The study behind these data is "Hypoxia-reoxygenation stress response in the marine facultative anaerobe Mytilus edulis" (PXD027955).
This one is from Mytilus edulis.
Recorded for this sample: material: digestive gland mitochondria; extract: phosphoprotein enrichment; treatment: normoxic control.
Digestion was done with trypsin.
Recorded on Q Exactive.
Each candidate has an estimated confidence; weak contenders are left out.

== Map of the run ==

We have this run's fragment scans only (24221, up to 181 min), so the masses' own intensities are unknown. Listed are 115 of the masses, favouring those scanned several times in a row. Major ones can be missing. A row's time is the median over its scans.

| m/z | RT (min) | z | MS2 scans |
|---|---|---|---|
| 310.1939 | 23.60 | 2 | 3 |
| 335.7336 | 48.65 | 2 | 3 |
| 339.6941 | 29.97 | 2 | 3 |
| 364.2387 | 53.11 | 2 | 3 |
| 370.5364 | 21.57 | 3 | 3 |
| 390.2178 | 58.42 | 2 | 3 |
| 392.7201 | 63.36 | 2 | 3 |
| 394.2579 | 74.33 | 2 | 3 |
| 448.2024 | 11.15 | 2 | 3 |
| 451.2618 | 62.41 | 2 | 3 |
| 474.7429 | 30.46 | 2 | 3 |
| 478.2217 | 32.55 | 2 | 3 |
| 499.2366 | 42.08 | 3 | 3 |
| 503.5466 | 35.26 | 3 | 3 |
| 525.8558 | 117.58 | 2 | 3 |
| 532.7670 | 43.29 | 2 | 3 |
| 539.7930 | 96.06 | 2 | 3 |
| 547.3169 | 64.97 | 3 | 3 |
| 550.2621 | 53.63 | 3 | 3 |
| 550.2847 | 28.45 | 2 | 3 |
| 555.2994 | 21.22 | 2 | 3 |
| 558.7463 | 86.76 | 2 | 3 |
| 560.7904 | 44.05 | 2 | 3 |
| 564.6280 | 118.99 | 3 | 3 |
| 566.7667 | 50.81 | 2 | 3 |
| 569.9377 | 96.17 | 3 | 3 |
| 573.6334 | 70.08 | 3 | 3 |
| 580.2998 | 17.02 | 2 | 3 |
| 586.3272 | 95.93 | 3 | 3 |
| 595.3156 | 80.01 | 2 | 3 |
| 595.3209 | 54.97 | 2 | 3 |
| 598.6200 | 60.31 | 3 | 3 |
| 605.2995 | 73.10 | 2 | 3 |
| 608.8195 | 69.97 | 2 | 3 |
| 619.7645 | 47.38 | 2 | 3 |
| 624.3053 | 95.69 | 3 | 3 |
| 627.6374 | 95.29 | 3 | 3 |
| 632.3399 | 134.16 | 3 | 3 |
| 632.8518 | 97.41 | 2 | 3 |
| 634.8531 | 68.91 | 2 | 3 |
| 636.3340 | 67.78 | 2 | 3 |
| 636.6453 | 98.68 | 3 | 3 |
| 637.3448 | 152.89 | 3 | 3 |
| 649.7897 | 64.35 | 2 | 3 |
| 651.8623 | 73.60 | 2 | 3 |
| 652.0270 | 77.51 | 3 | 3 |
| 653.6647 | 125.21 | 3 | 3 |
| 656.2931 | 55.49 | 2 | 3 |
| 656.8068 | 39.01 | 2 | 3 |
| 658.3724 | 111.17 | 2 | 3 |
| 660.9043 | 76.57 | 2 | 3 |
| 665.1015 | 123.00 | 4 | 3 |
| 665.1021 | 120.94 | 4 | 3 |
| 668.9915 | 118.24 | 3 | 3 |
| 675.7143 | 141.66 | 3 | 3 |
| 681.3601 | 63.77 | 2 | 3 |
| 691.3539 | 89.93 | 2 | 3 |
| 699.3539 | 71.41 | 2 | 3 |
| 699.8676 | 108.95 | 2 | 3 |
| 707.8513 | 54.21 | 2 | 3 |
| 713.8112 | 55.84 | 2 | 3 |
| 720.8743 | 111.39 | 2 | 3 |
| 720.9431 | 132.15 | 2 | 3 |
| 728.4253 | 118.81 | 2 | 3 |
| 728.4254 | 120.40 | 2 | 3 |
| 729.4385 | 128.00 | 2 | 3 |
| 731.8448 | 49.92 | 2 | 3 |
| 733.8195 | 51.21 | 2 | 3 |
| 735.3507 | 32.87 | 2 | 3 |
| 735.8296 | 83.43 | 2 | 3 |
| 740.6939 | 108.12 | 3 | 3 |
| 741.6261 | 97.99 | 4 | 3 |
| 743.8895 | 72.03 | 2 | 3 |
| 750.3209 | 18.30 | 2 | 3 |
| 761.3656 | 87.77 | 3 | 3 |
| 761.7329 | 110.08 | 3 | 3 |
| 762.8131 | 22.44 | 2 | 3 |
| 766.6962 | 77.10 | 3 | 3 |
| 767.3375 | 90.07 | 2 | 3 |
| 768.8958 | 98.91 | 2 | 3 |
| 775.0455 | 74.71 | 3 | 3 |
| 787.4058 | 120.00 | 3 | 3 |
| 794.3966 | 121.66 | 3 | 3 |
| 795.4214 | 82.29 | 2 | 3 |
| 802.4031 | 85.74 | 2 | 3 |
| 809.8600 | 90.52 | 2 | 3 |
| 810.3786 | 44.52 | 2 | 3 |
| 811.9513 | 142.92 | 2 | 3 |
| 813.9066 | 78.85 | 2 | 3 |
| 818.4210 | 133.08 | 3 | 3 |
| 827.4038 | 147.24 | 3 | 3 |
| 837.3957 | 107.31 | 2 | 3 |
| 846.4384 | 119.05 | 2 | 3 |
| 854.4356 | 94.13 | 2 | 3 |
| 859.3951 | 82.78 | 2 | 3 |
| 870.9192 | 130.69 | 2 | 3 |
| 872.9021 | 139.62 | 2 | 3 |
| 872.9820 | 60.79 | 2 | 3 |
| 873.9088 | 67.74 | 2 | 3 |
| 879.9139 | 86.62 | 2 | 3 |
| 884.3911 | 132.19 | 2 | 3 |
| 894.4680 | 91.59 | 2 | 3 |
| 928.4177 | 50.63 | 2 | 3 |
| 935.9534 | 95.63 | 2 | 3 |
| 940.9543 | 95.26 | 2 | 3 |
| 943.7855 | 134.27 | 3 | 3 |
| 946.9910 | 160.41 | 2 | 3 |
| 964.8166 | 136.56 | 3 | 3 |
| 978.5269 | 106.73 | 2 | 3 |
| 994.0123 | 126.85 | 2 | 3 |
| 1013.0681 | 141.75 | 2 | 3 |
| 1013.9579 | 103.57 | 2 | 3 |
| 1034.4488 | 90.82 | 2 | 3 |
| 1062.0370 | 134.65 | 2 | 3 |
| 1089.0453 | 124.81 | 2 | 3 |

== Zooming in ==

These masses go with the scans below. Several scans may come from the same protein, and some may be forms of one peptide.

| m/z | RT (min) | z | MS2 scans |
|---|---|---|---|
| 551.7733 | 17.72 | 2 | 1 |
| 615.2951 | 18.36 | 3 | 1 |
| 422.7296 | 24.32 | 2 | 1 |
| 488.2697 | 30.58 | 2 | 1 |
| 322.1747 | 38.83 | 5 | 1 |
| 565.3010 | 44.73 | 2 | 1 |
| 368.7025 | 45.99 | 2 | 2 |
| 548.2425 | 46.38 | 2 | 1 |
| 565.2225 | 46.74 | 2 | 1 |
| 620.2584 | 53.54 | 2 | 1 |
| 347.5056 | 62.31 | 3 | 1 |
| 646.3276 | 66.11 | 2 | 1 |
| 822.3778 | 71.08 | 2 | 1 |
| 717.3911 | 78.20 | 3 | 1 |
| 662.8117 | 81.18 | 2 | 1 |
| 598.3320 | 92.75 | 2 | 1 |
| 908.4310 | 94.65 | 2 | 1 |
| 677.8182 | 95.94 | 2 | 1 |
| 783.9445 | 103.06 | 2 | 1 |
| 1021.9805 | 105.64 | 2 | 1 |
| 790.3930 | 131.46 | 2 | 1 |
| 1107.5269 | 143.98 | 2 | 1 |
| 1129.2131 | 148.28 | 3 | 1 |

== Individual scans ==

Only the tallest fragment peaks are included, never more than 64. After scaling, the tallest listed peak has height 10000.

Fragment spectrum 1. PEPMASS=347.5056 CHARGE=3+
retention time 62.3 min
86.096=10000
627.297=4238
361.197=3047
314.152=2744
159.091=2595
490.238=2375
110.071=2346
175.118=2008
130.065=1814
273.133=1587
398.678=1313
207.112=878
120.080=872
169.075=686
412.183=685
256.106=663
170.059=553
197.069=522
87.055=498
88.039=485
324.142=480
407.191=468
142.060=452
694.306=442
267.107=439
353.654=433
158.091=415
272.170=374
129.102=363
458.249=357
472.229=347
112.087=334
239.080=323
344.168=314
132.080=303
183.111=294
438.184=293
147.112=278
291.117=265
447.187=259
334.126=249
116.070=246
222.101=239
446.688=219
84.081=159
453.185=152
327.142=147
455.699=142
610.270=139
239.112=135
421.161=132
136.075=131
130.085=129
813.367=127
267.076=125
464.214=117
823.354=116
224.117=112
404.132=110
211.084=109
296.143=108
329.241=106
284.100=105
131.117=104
ID: INWHEWR
Confidence in the match: confident, 99%
Annotation: immonium L/I (86.096) | y4 (627.297) | y2 (361.197) | y4^2+ (314.152) | immonium W (159.091) | y3 (490.238) | immonium H (110.071) | y1 (175.118) | y5-17^2+ (398.678) | immonium N (87.055) | internal WH (324.142) | y5^2+ (407.191) | internal HE (267.107) | y1-17 (158.091) | y3-18 (472.229) | immonium R-17 (112.087) | y2-17 (344.168) | internal NWH (438.184) | internal WHE (453.185) | y6-17^2+ (455.699) | y4-17 (610.270) | internal HE-28 (239.112) | y6^2+ (464.214)

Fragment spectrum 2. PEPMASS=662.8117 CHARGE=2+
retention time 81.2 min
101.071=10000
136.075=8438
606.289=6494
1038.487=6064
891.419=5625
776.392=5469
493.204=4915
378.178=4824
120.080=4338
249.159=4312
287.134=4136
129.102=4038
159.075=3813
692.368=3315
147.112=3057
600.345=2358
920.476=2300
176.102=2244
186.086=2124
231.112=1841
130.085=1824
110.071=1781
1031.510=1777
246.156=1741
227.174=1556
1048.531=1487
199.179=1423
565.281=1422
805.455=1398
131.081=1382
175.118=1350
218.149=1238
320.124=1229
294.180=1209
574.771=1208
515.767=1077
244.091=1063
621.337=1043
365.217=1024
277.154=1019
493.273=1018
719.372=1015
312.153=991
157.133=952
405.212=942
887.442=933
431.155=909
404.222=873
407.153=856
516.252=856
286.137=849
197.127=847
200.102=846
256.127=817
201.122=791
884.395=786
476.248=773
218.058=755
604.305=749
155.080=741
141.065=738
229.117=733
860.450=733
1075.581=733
ID: TGQFDGIIDC(+57.02)AK
Confidence in the match: confident, 99%
Annotation: immonium Q (101.071) | y5 (606.289) | y9 (1038.487) | y8 (891.419) | y7 (776.392) | y4 (493.204) | y3 (378.178) | immonium F (120.080) | b3 (287.134) | y1-18 (129.102) | b2 (159.075) | y1 (147.112) | internal GQ (186.086) | y1-17 (130.085) | internal II (227.174) | internal II-28 (199.179) | a2 (131.081) | y2 (218.149) | internal FDG (320.124) | y10-18^2+ (574.771) | y6 (719.372) | internal DGI (286.137) | y2-17 (201.122) | b2-18 (141.065) | internal ID (229.117)

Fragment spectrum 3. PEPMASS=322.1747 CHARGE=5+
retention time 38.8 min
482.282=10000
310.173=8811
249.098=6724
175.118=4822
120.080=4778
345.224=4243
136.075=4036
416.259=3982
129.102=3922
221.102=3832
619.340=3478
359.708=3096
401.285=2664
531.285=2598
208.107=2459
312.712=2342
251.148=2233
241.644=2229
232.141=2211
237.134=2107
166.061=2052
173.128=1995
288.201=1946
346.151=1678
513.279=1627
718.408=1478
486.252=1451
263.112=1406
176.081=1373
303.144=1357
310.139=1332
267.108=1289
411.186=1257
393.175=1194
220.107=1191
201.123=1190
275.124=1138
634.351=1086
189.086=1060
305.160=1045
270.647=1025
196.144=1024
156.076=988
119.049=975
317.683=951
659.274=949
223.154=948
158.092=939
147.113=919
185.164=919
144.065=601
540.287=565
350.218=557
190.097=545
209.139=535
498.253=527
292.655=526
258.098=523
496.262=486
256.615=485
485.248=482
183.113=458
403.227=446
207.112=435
ID: EHPPDTVIVHHLGR
Confidence in the match: confident, 99%
Annotation: y4 (482.282) | y5^2+ (310.173) | b2-18 (249.098) | y1 (175.118) | y3 (345.224) | y5 (619.340) | y6^2+ (359.708) | internal HL (251.148) | y4^2+ (241.644) | y2 (232.141) | internal VH (237.134) | internal TV-28 (173.128) | b3-18 (346.151) | y6 (718.408) | internal PPD (310.139) | b2 (267.108) | internal PPDT (411.186) | internal TV (201.123) | internal HH (275.124) | b6-18 (659.274) | internal HL-28 (223.154) | y1-17 (158.092) | internal IVH (350.218) | internal VH-28 (209.139) | internal TV-18 (183.113)

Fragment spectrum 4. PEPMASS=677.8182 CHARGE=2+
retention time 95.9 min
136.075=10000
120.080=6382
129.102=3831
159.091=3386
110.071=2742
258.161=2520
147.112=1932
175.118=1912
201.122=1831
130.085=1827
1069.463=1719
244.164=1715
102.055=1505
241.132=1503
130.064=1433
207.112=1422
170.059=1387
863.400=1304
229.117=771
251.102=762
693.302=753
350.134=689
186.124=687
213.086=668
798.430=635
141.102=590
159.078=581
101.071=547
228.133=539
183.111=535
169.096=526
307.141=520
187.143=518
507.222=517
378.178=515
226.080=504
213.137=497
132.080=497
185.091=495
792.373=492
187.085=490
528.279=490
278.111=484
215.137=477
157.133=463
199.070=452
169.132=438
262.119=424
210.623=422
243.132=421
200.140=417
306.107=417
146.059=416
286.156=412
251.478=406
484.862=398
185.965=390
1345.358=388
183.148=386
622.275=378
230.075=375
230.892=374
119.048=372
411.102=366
ID: WVYNVWEAC(+57.02)K
Confidence in the match: confident, 99%
Annotation: immonium Y (136.075) | y1-18 (129.102) | immonium W (159.091) | a2 (258.161) | y1 (147.112) | y1-17 (130.085) | y8 (1069.463) | immonium E (102.055) | y5 (693.302) | y2 (307.141) | y4 (507.222) | y3 (378.178) | y6 (792.373) | b2 (286.156)

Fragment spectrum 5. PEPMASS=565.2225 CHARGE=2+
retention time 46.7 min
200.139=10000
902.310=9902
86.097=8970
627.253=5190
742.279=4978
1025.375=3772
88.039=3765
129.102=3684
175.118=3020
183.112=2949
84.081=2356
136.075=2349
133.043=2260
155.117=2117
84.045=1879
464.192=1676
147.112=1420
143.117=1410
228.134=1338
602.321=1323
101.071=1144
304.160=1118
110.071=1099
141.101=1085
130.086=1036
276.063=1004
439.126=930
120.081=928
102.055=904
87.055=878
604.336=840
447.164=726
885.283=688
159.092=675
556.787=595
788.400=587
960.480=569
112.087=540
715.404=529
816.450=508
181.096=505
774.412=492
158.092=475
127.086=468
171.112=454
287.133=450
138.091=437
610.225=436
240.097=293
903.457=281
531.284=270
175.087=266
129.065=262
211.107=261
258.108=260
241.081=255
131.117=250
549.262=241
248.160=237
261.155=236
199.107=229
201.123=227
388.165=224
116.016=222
ID: NLC(+57.02)DYC(+57.02)ER
Confidence in the match: confident, 99%
Annotation: a2 (200.139) | y6 (902.310) | immonium L/I (86.097) | y4 (627.253) | y5 (742.279) | immonium D (88.039) | y1 (175.118) | immonium Y (136.075) | immonium C(cam) (133.043) | immonium E-18 (84.045) | y3 (464.192) | b2 (228.134) | y2 (304.160) | internal C(+57.02)D (276.063) | internal C(+57.02)DY (439.126) | immonium E (102.055) | a1 (87.055) | y3-17 (447.164) | y6-17 (885.283) | immonium R-17 (112.087) | y1-17 (158.092) | y2-17 (287.133) | y4-17 (610.225) | b2-17 (211.107) | b3 (388.165)

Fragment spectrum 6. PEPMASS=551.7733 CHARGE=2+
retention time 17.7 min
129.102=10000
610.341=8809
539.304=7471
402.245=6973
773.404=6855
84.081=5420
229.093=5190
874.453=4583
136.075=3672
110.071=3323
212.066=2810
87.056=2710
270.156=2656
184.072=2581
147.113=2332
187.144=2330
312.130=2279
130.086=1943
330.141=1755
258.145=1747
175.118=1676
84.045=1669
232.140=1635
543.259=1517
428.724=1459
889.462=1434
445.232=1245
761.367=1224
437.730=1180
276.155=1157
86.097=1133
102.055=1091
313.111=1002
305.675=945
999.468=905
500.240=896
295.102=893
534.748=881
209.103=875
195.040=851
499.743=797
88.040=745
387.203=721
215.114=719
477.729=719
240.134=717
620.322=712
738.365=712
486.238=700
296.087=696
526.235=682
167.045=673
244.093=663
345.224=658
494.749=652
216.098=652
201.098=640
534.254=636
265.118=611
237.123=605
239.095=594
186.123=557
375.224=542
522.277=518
ID: NNTYAHGIGR
Confidence in the match: confident, 99%
Annotation: y6 (610.341) | y5 (539.304) | y4 (402.245) | y7 (773.404) | b2 (229.093) | y8 (874.453) | immonium Y (136.075) | immonium H (110.071) | b2-17 (212.066) | a1 (87.056) | y5^2+ (270.156) | b3-18 (312.130) | b3 (330.141) | y1 (175.118) | y2 (232.140) | parent-17^2+ (543.259) | y8-18^2+ (428.724) | y8^2+ (437.730) | immonium L/I (86.097) | b3-17 (313.111) | y6^2+ (305.675) | internal AH (209.103) | y7^2+ (387.203) | y2-17 (215.114) | y9-17^2+ (486.238) | y3 (345.224) | y9^2+ (494.749) | internal NT (216.098) | a2 (201.098) | internal TY (265.118) | internal TY-28 (237.123) | y5-17 (522.277)

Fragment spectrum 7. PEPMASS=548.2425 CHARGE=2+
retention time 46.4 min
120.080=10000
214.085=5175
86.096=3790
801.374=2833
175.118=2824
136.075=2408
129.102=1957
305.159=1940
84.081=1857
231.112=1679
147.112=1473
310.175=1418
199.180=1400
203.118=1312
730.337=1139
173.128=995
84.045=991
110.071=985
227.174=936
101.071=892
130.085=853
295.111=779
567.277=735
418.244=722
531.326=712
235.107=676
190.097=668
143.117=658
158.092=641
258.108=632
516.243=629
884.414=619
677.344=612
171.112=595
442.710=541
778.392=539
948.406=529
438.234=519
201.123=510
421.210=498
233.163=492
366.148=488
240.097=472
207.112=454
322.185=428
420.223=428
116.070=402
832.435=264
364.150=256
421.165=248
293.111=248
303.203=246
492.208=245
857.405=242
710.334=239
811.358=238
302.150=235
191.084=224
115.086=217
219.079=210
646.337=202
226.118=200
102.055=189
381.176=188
ID: FM(+15.99)AYEQYK
Confidence in the match: confident, 99%
Annotation: immonium F (120.080) | y6 (801.374) | immonium Y (136.075) | y1-18 (129.102) | immonium K-17 (84.081) | b2-64 (231.112) | y1 (147.112) | y2 (310.175) | y5 (730.337) | immonium E-18 (84.045) | immonium Q (101.071) | y1-17 (130.085) | b2 (295.111) | y4 (567.277) | parent-64^2+ (516.243) | y7-64 (884.414) | y7 (948.406) | y3 (438.234) | y3-17 (421.210) | b3 (366.148) | y3-18 (420.223) | internal AYE (364.150) | internal AYEQ (492.208) | b3-64 (302.150) | immonium E (102.055)

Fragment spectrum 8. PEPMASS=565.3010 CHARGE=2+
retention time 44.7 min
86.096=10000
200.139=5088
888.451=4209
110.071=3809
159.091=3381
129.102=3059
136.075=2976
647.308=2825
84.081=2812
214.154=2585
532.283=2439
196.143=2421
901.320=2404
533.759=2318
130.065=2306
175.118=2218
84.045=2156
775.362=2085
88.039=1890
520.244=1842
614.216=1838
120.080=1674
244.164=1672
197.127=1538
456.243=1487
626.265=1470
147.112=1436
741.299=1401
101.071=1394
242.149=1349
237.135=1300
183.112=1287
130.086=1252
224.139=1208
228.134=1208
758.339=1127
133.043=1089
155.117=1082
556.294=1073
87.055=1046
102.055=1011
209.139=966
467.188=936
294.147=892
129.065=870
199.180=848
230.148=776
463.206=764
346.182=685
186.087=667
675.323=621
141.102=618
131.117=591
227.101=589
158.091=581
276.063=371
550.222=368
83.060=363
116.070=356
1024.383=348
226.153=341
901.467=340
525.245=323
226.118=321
ID: QILQDSVNGR
Confidence in the match: confident, 99%
Annotation: immonium L/I (86.096) | y8 (888.451) | y6 (647.308) | a2 (214.154) | y5 (532.283) | y1 (175.118) | immonium Q-17 (84.045) | y7 (775.362) | immonium D (88.039) | a1 (101.071) | b2 (242.149) | b2-18 (224.139) | y7-17 (758.339) | parent-18^2+ (556.294) | immonium N (87.055) | y3 (346.182) | y1-17 (158.091)
Likely co-fragmented peptide: NLC(+57.02)DYC(+57.02)QR [z=2] - b2 (228.134) | y3 (463.206) | y4 (626.265) | y5 (741.299) | y6 (901.320)

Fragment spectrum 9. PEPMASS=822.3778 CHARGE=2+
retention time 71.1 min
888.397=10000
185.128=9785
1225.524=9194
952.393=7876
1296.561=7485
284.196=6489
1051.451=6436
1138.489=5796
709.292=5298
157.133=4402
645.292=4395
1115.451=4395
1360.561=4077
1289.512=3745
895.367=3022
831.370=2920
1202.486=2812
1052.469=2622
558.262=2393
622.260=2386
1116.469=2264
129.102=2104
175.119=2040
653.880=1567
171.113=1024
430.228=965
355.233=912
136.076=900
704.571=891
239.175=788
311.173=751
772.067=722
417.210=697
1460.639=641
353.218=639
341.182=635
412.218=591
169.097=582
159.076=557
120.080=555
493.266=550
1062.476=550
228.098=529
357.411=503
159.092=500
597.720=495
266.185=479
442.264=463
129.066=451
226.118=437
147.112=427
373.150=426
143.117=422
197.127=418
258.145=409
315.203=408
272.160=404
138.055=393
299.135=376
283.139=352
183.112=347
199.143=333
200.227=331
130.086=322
ID: no peptide assigned

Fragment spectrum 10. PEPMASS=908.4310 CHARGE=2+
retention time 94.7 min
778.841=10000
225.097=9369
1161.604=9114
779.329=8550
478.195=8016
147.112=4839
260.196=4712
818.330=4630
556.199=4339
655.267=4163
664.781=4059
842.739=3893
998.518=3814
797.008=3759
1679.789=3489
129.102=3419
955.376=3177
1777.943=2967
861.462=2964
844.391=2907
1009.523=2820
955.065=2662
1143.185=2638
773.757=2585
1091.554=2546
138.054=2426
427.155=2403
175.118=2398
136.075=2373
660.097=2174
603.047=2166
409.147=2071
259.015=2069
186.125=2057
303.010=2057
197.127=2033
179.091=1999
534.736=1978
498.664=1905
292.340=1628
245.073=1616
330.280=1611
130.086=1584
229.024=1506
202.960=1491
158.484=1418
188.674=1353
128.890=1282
ID: HSSDEVYHIMELDLK
Confidence in the match: confident, 99%
Annotation: b13^2+ (778.841) | b2 (225.097) | y9 (1161.604) | b8^2+ (478.195) | y1 (147.112) | y2 (260.196) | b7 (818.330) | b5 (556.199) | b6 (655.267) | b11^2+ (664.781) | y8 (998.518) | y1-18 (129.102) | b8 (955.376) | y7 (861.462) | b4 (427.155) | immonium Y (136.075) | b4-18 (409.147) | b9^2+ (534.736) | internal DE (245.073) | y1-17 (130.086)

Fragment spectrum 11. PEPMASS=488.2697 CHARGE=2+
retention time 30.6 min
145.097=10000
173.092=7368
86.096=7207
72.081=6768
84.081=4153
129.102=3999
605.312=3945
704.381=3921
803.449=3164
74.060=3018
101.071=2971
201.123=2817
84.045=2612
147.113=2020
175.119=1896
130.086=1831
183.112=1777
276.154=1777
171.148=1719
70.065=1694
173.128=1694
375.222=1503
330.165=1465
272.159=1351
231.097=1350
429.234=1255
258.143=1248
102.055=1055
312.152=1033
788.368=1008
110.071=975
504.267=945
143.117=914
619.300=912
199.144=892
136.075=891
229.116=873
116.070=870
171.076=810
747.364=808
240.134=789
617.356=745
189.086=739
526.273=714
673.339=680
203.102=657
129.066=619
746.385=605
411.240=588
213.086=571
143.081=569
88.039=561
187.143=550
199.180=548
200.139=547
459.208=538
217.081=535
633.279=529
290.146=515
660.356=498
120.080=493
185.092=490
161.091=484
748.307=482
ID: TAVVTEVEK
Confidence in the match: confident, 99%
Annotation: a2 (145.097) | b2 (173.092) | immonium V (72.081) | immonium K-17 (84.081) | y1-18 (129.102) | y5 (605.312) | y6 (704.381) | y7 (803.449) | a1 (74.060) | internal VT (201.123) | immonium E-18 (84.045) | y1 (147.113) | y1-17 (130.086) | internal VT-18 (183.112) | y2 (276.154) | internal VV-28 (171.148) | internal VT-28 (173.128) | y3 (375.222) | internal VTE (330.165) | b3 (272.159) | internal TE (231.097) | y8-17^2+ (429.234) | y2-18 (258.143) | immonium E (102.055) | internal VTE-18 (312.152) | y4 (504.267) | internal VV (199.144) | internal EV (229.116) | internal TE-28 (203.102) | internal TE-18 (213.086) | internal TEVE (459.208)

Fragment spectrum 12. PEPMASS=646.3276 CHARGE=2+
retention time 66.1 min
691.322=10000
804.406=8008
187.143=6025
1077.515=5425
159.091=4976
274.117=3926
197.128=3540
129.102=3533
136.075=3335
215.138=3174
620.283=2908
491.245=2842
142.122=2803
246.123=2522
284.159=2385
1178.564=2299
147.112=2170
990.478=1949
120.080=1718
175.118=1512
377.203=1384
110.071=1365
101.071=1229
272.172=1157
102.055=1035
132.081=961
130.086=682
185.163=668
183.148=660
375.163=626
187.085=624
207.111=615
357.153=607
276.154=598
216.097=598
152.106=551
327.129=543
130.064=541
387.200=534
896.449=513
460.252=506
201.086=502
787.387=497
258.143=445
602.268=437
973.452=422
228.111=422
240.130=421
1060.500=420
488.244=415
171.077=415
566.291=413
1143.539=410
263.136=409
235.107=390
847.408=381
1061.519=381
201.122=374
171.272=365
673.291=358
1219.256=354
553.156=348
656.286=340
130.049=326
ID: ITSWIAENTEK
Confidence in the match: confident, 99%
Annotation: y6 (691.322) | y7 (804.406) | a2 (187.143) | y9 (1077.515) | immonium W (159.091) | internal SW (274.117) | b2-18 (197.128) | y1-18 (129.102) | b2 (215.138) | y5 (620.283) | y4 (491.245) | internal SW-28 (246.123) | b3-18 (284.159) | y10 (1178.564) | y1 (147.112) | y8 (990.478) | y3 (377.203) | immonium E (102.055) | y1-17 (130.086) | internal TSW (375.163) | internal TSW-18 (357.153) | y2 (276.154) | internal NT (216.097) | internal SWI (387.200) | a4 (460.252) | internal AE (201.086) | y7-17 (787.387) | y2-18 (258.143) | y8-17 (973.452) | b4 (488.244)

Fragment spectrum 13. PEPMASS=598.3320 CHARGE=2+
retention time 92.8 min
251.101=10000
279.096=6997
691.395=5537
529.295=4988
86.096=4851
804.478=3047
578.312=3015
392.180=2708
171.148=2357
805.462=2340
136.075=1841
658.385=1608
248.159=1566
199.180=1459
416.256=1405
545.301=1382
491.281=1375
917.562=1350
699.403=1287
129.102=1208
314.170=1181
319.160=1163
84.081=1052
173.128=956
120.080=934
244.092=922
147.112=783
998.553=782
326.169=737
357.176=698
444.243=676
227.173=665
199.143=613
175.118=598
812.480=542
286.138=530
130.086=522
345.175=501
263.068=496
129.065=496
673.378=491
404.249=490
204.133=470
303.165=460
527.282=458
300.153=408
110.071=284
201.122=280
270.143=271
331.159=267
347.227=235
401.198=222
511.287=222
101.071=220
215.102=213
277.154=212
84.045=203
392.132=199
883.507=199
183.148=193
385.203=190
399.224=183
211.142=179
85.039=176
ID: DYLILSSGVTK
Confidence in the match: confident, 99%
Annotation: a2 (251.101) | b2 (279.096) | y7 (691.395) | immonium L/I (86.096) | y8 (804.478) | y6 (578.312) | b3 (392.180) | immonium Y (136.075) | y2 (248.159) | internal LI-28 (199.180) | y5 (491.281) | y9 (917.562) | y1-18 (129.102) | immonium K-17 (84.081) | internal LS-28 (173.128) | y1 (147.112) | internal LI (227.173) | y1-17 (130.086) | internal LSSG (345.175) | y7-18 (673.378) | y4 (404.249) | internal LS (201.122) | internal SSGV (331.159) | y3 (347.227) | internal YL (277.154)
Likely co-fragmented peptide: VVDALGIPIDGK [z=2] - b2 (199.143) | y2 (204.133) | b3 (314.170) | y3 (319.160) | b4 (385.203) | y5 (529.295) | y7 (699.403) | y8 (812.480) | y10 (998.553)

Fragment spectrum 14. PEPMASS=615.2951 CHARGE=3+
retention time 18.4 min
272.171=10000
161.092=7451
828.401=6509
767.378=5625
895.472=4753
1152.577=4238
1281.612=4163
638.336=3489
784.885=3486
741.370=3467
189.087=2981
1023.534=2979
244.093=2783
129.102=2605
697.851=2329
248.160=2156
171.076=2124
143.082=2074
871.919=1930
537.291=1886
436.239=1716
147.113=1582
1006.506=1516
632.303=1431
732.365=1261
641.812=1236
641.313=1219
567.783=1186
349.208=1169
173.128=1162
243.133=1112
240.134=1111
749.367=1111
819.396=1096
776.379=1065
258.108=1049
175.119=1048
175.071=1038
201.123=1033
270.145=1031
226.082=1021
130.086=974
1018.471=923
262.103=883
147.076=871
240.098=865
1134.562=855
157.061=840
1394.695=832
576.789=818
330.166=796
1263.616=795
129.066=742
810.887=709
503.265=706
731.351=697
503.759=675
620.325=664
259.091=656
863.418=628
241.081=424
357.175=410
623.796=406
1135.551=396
ID: TSSSSLEEQKETTSTTK
Confidence in the match: confident, 99%
Annotation: a2 (161.092) | y15^2+ (828.401) | y7 (767.378) | y8 (895.472) | y10 (1152.577) | y11 (1281.612) | y6 (638.336) | y14^2+ (784.885) | y13^2+ (741.370) | b2 (189.087) | y9 (1023.534) | internal SSS-18 (244.093) | y1-18 (129.102) | y12^2+ (697.851) | y2 (248.160) | b2-18 (171.076) | y16^2+ (871.919) | y5 (537.291) | y4 (436.239) | y1 (147.113) | y9-17 (1006.506) | y11-18^2+ (632.303) | y13-18^2+ (732.365) | y11^2+ M+1 (641.812) | y11^2+ (641.313) | y10-18^2+ (567.783) | y3 (349.208) | internal SL-28 (173.128) | internal LE (243.133) | y7-18 (749.367) | y15-18^2+ (819.396) | y14-17^2+ (776.379) | b3-18 (258.108) | internal SS (175.071) | internal SL (201.123) | y1-17 (130.086) | internal SSS (262.103) | internal SS-28 (147.076) | y10-18 (1134.562) | internal SS-18 (157.061) | y12 (1394.695) | y10^2+ (576.789) | internal SLE (330.166) | y11-18 (1263.616) | y9-18^2+ (503.265) | y9-17^2+ (503.759) | y6-18 (620.325) | internal EE (259.091) | internal EE-18 (241.081) | y10-17 (1135.551)

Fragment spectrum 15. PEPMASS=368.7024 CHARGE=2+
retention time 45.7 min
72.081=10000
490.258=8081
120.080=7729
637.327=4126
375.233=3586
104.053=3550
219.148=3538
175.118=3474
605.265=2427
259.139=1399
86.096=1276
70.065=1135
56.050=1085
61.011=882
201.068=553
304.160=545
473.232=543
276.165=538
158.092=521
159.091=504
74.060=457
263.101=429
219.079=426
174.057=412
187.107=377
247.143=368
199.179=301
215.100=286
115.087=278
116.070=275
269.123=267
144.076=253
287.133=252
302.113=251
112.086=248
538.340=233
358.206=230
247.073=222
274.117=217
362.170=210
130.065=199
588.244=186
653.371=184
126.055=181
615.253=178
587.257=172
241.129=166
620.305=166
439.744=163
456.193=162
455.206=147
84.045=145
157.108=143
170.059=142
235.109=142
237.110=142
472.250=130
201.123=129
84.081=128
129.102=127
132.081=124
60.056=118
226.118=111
ID: no reliable match

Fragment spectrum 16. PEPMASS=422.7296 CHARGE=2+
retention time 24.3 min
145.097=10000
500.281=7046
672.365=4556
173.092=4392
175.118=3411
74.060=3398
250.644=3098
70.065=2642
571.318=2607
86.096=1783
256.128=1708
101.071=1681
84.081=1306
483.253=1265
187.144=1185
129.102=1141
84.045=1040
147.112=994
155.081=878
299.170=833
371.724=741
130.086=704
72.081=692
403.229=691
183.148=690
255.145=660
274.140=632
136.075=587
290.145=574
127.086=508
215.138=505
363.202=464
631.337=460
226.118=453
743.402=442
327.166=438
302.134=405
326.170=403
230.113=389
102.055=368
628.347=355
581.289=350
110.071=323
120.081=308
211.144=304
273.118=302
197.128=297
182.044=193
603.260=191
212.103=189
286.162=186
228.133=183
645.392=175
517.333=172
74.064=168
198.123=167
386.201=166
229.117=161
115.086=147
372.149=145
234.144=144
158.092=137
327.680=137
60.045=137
ID: TATAPLDR
Confidence in the match: confident, 99%
Annotation: a2 (145.097) | y4 (500.281) | y6 (672.365) | b2 (173.092) | y1 (175.118) | a1 (74.060) | y4^2+ (250.644) | immonium P (70.065) | y5 (571.318) | immonium L/I (86.096) | b3-18 (256.128) | y4-17 (483.253) | b2-18 (155.081) | y3 (403.229) | internal PL-28 (183.148) | b3 (274.140) | y2 (290.145) | y7-18^2+ (363.202) | y7 (743.402) | b4-18 (327.166) | internal PLD (326.170) | internal PL (211.144) | y2-17 (273.118) | y5^2+ (286.162) | y3-17 (386.201) | internal LD (229.117) | y1-17 (158.092) | y6-18^2+ (327.680)

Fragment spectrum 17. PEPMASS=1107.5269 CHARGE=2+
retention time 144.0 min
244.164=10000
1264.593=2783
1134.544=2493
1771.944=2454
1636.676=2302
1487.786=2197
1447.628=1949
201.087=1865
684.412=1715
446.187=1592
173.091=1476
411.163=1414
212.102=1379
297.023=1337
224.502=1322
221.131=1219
ID: ATDPGIFHLWHEKYC(+57.02)DPK
Confidence in the match: possible, 60%
Runners-up: anything else - possible, 40%
Annotation: y2 (244.164) | b2 (173.091)

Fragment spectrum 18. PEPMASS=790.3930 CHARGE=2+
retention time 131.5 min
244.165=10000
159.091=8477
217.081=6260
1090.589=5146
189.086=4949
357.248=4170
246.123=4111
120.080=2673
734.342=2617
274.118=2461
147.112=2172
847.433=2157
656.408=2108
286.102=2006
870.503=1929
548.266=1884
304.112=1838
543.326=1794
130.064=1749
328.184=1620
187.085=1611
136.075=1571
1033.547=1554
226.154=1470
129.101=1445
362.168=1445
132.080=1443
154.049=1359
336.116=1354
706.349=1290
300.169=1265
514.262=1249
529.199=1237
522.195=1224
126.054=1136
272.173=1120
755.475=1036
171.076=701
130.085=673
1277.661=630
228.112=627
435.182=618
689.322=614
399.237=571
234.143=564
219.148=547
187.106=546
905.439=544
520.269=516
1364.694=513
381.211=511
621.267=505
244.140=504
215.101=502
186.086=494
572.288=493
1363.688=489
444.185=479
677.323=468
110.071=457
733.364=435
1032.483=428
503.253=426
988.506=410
ID: SESWGYDVLWLPK
Confidence in the match: confident, 99%
Annotation: y2 (244.165) | immonium W (159.091) | b2 (217.081) | y9 (1090.589) | a2 (189.086) | y3 (357.248) | internal SW-28 (246.123) | internal SW (274.118) | y1 (147.112) | y5 (656.408) | b3-18 (286.102) | y7 (870.503) | b3 (304.112) | y4 (543.326) | internal DVL (328.184) | immonium Y (136.075) | y2-18 (226.154) | y1-18 (129.101) | internal GYD (336.116) | internal LW (300.169) | internal DVLW (514.262) | b5-18 (529.199) | internal WGYD (522.195) | internal LW-28 (272.173) | y6 (755.475) | y1-17 (130.085) | internal GYDV (435.182) | internal VLW (399.237) | internal DV-28 (187.106) | y11 M+1 (1364.694) | internal DV (215.101) | y11 (1363.688)

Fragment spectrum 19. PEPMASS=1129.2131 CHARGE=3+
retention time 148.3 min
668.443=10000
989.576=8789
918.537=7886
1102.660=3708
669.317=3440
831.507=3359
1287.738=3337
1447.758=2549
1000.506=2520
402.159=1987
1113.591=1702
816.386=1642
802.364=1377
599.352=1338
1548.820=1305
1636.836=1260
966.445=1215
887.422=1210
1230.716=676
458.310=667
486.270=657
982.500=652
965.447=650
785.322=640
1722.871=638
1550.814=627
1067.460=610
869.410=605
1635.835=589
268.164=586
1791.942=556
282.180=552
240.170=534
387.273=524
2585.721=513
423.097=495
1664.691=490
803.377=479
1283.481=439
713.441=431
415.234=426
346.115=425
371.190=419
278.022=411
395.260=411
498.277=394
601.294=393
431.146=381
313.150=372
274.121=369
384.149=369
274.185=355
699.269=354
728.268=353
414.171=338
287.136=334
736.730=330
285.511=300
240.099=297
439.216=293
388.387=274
ID: TGGADPGIFALLAC(+57.02)GTC(+57.02)SSTC(+57.02)GQLASYPLALVR with an M+1 precursor
Confidence in the match: confident, 99%
Annotation: y6 (668.443) | y9 (989.576) | y8 (918.537) | y10 (1102.660) | b8 (669.317) | y7 (831.507) | y12 (1287.738) | y13 (1447.758) | b11 (1000.506) | b5 (402.159) | b12 (1113.591) | b9 (816.386) | internal PGIFAL (599.352) | y14 (1548.820) | y15 M+1 (1636.836) | b10 (887.422) | y11 (1230.716) | y4 (458.310) | internal PGIFA (486.270) | b11-18 (982.500) | y16 (1722.871) | b10-18 (869.410) | y15 (1635.835) | internal PGI (268.164) | internal PLA (282.180) | y3 (387.273) | internal PGIF (415.234) | internal C(+57.02)GQ (346.115) | b5-18 (384.149) | y2 (274.185) | b4 (287.136)

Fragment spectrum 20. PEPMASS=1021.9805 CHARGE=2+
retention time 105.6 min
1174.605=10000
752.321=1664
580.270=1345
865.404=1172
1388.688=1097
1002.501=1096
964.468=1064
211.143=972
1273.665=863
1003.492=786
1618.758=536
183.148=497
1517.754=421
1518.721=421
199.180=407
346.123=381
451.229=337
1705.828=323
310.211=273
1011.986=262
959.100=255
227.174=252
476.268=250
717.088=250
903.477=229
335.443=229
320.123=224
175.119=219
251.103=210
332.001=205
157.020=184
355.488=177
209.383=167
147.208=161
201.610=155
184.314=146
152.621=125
ID: YSSSTEDVPIVIGDEEFR
Confidence in the match: confident, 99%
Annotation: y10 (1174.605) | y6 (752.321) | y4 (580.270) | y7 (865.404) | y12 (1388.688) | y8 (964.468) | internal PI (211.143) | y11 (1273.665) | internal PI-28 (183.148) | y13 (1517.754) | internal TED (346.123) | y3 (451.229) | y15 (1705.828) | internal VPI (310.211) | b3-18 (320.123) | y1 (175.119) | b2 (251.103)

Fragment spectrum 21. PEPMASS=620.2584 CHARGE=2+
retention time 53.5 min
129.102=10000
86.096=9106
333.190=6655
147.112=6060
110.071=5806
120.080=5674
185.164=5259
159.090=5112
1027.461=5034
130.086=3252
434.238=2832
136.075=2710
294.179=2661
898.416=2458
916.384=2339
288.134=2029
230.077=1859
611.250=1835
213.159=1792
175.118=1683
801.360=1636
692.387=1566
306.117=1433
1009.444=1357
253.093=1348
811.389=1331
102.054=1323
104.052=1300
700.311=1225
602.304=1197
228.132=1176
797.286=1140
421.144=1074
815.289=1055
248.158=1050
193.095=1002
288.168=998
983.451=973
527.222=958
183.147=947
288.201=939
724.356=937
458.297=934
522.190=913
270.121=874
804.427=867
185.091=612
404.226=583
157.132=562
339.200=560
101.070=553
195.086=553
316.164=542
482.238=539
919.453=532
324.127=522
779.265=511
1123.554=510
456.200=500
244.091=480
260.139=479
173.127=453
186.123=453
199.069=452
ID: EGHDTMSGMFK
Confidence in the match: confident, 99%
Annotation: y1-18 (129.102) | y1 (147.112) | immonium H (110.071) | immonium F (120.080) | y1-17 (130.086) | y2 (294.179) | y8 (916.384) | parent-18^2+ (611.250) | y7 (801.360) | b3-18 (306.117) | a1 (102.054) | immonium M (104.052) | y6 (700.311) | b8-18 (797.286) | b4-18 (421.144) | b8 (815.289) | y9^2+ (527.222) | b5-18 (522.190) | y4 (482.238) | b3 (324.127)
Likely co-fragmented peptide: VIESSSGYELR [z=2] - y1 (175.118) | b2 (213.159) | y2 (288.201) | y6 (724.356) | y7 (811.389) | y8 (898.416) | y9 (1027.461)

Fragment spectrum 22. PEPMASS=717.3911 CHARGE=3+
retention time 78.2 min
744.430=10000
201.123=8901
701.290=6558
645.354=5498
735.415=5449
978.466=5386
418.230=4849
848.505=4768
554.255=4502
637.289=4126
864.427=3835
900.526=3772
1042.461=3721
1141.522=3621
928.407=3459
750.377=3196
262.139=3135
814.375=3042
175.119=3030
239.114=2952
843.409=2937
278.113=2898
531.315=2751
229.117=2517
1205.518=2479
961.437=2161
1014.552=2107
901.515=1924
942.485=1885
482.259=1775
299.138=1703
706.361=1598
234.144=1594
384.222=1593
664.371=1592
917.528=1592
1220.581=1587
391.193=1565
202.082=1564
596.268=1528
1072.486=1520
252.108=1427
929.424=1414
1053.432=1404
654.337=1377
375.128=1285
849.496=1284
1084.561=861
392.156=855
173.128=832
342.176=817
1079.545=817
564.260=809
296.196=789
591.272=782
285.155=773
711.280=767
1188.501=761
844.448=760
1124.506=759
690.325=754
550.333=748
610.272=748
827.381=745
ID: VTLVHNAISNSNGVVNLGVDK
Confidence in the match: confident, 99%
Annotation: y7 (744.430) | b2 (201.123) | y6 (645.354) | b7 (735.415) | y4 (418.230) | b8 (848.505) | y9 (900.526) | y2 (262.139) | y5 (531.315) | y10 (1014.552) | internal VNLG (384.222) | b6 (664.371) | b9-18 (917.528) | b13^2+ (654.337) | y11-17 (1084.561) | a2 (173.128) | b3-18 (296.196) | internal NLG (285.155) | b5 (550.333)

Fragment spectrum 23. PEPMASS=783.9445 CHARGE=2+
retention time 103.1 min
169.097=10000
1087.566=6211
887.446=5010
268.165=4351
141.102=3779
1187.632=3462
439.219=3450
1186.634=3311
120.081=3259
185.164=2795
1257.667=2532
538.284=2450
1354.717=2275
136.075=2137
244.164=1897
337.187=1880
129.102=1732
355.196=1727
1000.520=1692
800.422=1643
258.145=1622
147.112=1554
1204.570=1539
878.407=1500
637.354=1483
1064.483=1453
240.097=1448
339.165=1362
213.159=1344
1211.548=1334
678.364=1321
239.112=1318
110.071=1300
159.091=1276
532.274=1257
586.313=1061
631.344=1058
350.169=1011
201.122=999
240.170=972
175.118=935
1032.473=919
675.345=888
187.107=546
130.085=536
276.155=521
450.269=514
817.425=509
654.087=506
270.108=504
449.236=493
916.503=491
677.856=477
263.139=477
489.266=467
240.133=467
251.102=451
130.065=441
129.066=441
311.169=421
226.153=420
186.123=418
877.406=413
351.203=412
ID: VLPAVSISYVVYEK
Confidence in the match: confident, 99%
Annotation: y9 (1087.566) | y7 (887.446) | internal PAV (268.165) | y10 M+1 (1187.632) | y3 (439.219) | y10 (1186.634) | a2 (185.164) | y11 (1257.667) | y4 (538.284) | y12 (1354.717) | immonium Y (136.075) | y1-18 (129.102) | internal PAVS (355.196) | y8 (1000.520) | y6 (800.422) | y2-18 (258.145) | y1 (147.112) | y5 (637.354) | b2 (213.159) | internal SYV (350.169) | y1-17 (130.085) | y2 (276.155) | internal SYVV (449.236) | y12^2+ (677.856)

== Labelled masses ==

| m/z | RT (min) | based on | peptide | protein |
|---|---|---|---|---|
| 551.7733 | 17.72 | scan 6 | NNTYAHGIGR | Failed axon connections homolog (A0A8S3RQK6) |
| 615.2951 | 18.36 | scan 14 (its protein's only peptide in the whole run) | TSSSSLEEQKETTSTTK | Uncharacterized protein (A0A8S3VFN7) (rests on one peptide) |
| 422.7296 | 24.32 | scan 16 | TATAPLDR | SLC25A23S (A0A8S3RCR9) |
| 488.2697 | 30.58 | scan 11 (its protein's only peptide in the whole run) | TAVVTEVEK | ATP-dependent DNA helicase (A0A8S3USL1) (rests on one peptide) |
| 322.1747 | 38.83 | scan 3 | EHPPDTVIVHHLGR | Failed axon connections homolog (A0A8S3RQK6) |
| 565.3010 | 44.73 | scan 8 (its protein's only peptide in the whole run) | QILQDSVNGR | 3-dehydrosphinganine reductase (A0A8S3QGA2) (rests on one peptide) |
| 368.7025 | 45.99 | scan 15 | unlabelled | - |
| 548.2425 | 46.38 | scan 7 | FM(+15.99)AYEQYK | SLC25A23S (A0A8S3RCR9) |
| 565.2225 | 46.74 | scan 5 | NLC(+57.02)DYC(+57.02)ER | Failed axon connections homolog (A0A8S3RQK6) |
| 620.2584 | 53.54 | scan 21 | EGHDTMSGMFK | SLC25A23S (A0A8S3RCR9) |
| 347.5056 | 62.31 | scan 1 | INWHEWR | SLC25A23S (A0A8S3RCR9) |
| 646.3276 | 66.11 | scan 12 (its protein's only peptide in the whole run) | ITSWIAENTEK | choline-phosphate cytidylyltransferase (A0A8S3R050) (rests on one peptide) |
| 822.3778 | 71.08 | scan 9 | unlabelled | - |
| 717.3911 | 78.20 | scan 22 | VTLVHNAISNSNGVVNLGVDK | Methyltransferase FkbM domain-containing protein (A0A8S3URS7) |
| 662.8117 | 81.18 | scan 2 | TGQFDGIIDC(+57.02)AK | SLC25A23S (A0A8S3RCR9) |
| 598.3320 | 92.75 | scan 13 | DYLILSSGVTK | SLC25A23S (A0A8S3RCR9) |
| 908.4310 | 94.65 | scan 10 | HSSDEVYHIMELDLK | Failed axon connections homolog (A0A8S3RQK6) |
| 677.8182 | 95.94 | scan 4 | WVYNVWEAC(+57.02)K | Failed axon connections homolog (A0A8S3RQK6) |
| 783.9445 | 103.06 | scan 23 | VLPAVSISYVVYEK | SLC25A23S (A0A8S3RCR9) |
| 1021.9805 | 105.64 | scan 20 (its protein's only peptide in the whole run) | YSSSTEDVPIVIGDEEFR | Multifunctional fusion protein (A0A8S3R7Q7) (rests on one peptide) |
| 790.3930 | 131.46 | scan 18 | SESWGYDVLWLPK | Methyltransferase FkbM domain-containing protein (A0A8S3URS7) |
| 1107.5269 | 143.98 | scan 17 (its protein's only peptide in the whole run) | ATDPGIFHLWHEKYC(+57.02)DPK (uncertain) | Hexosyltransferase (A0A8S3TAB2), if the peptide is right (rests on one peptide) |
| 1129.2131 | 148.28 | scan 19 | TGGADPGIFALLAC(+57.02)GTC(+57.02)SSTC(+57.02)GQLASYPLALVR with an M+1 precursor | SLC25A23S (A0A8S3RCR9) |

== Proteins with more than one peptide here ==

- Scans 1, 2, 7, 13, 16, 19, 21 and 23: 8 peptides of SLC25A23S (MEDL_18831, A0A8S3RCR9). These scans cover residues 138-155, 207-214, 266-273, 318-329, 373-405, 413-423 and 445-458 of its 468 residues.
- Scans 3, 4, 5, 6 and 10: 5 peptides of Failed axon connections homolog (MEDL_21447, A0A8S3RQK6). These scans cover residues 38-51, 150-159, 177-201 and 250-257 of its 280 residues.
- Scans 18 and 22: 2 peptides of Methyltransferase FkbM domain-containing protein (MEDL_57138, A0A8S3URS7). These scans cover residues 184-204 and 325-337 of its 338 residues.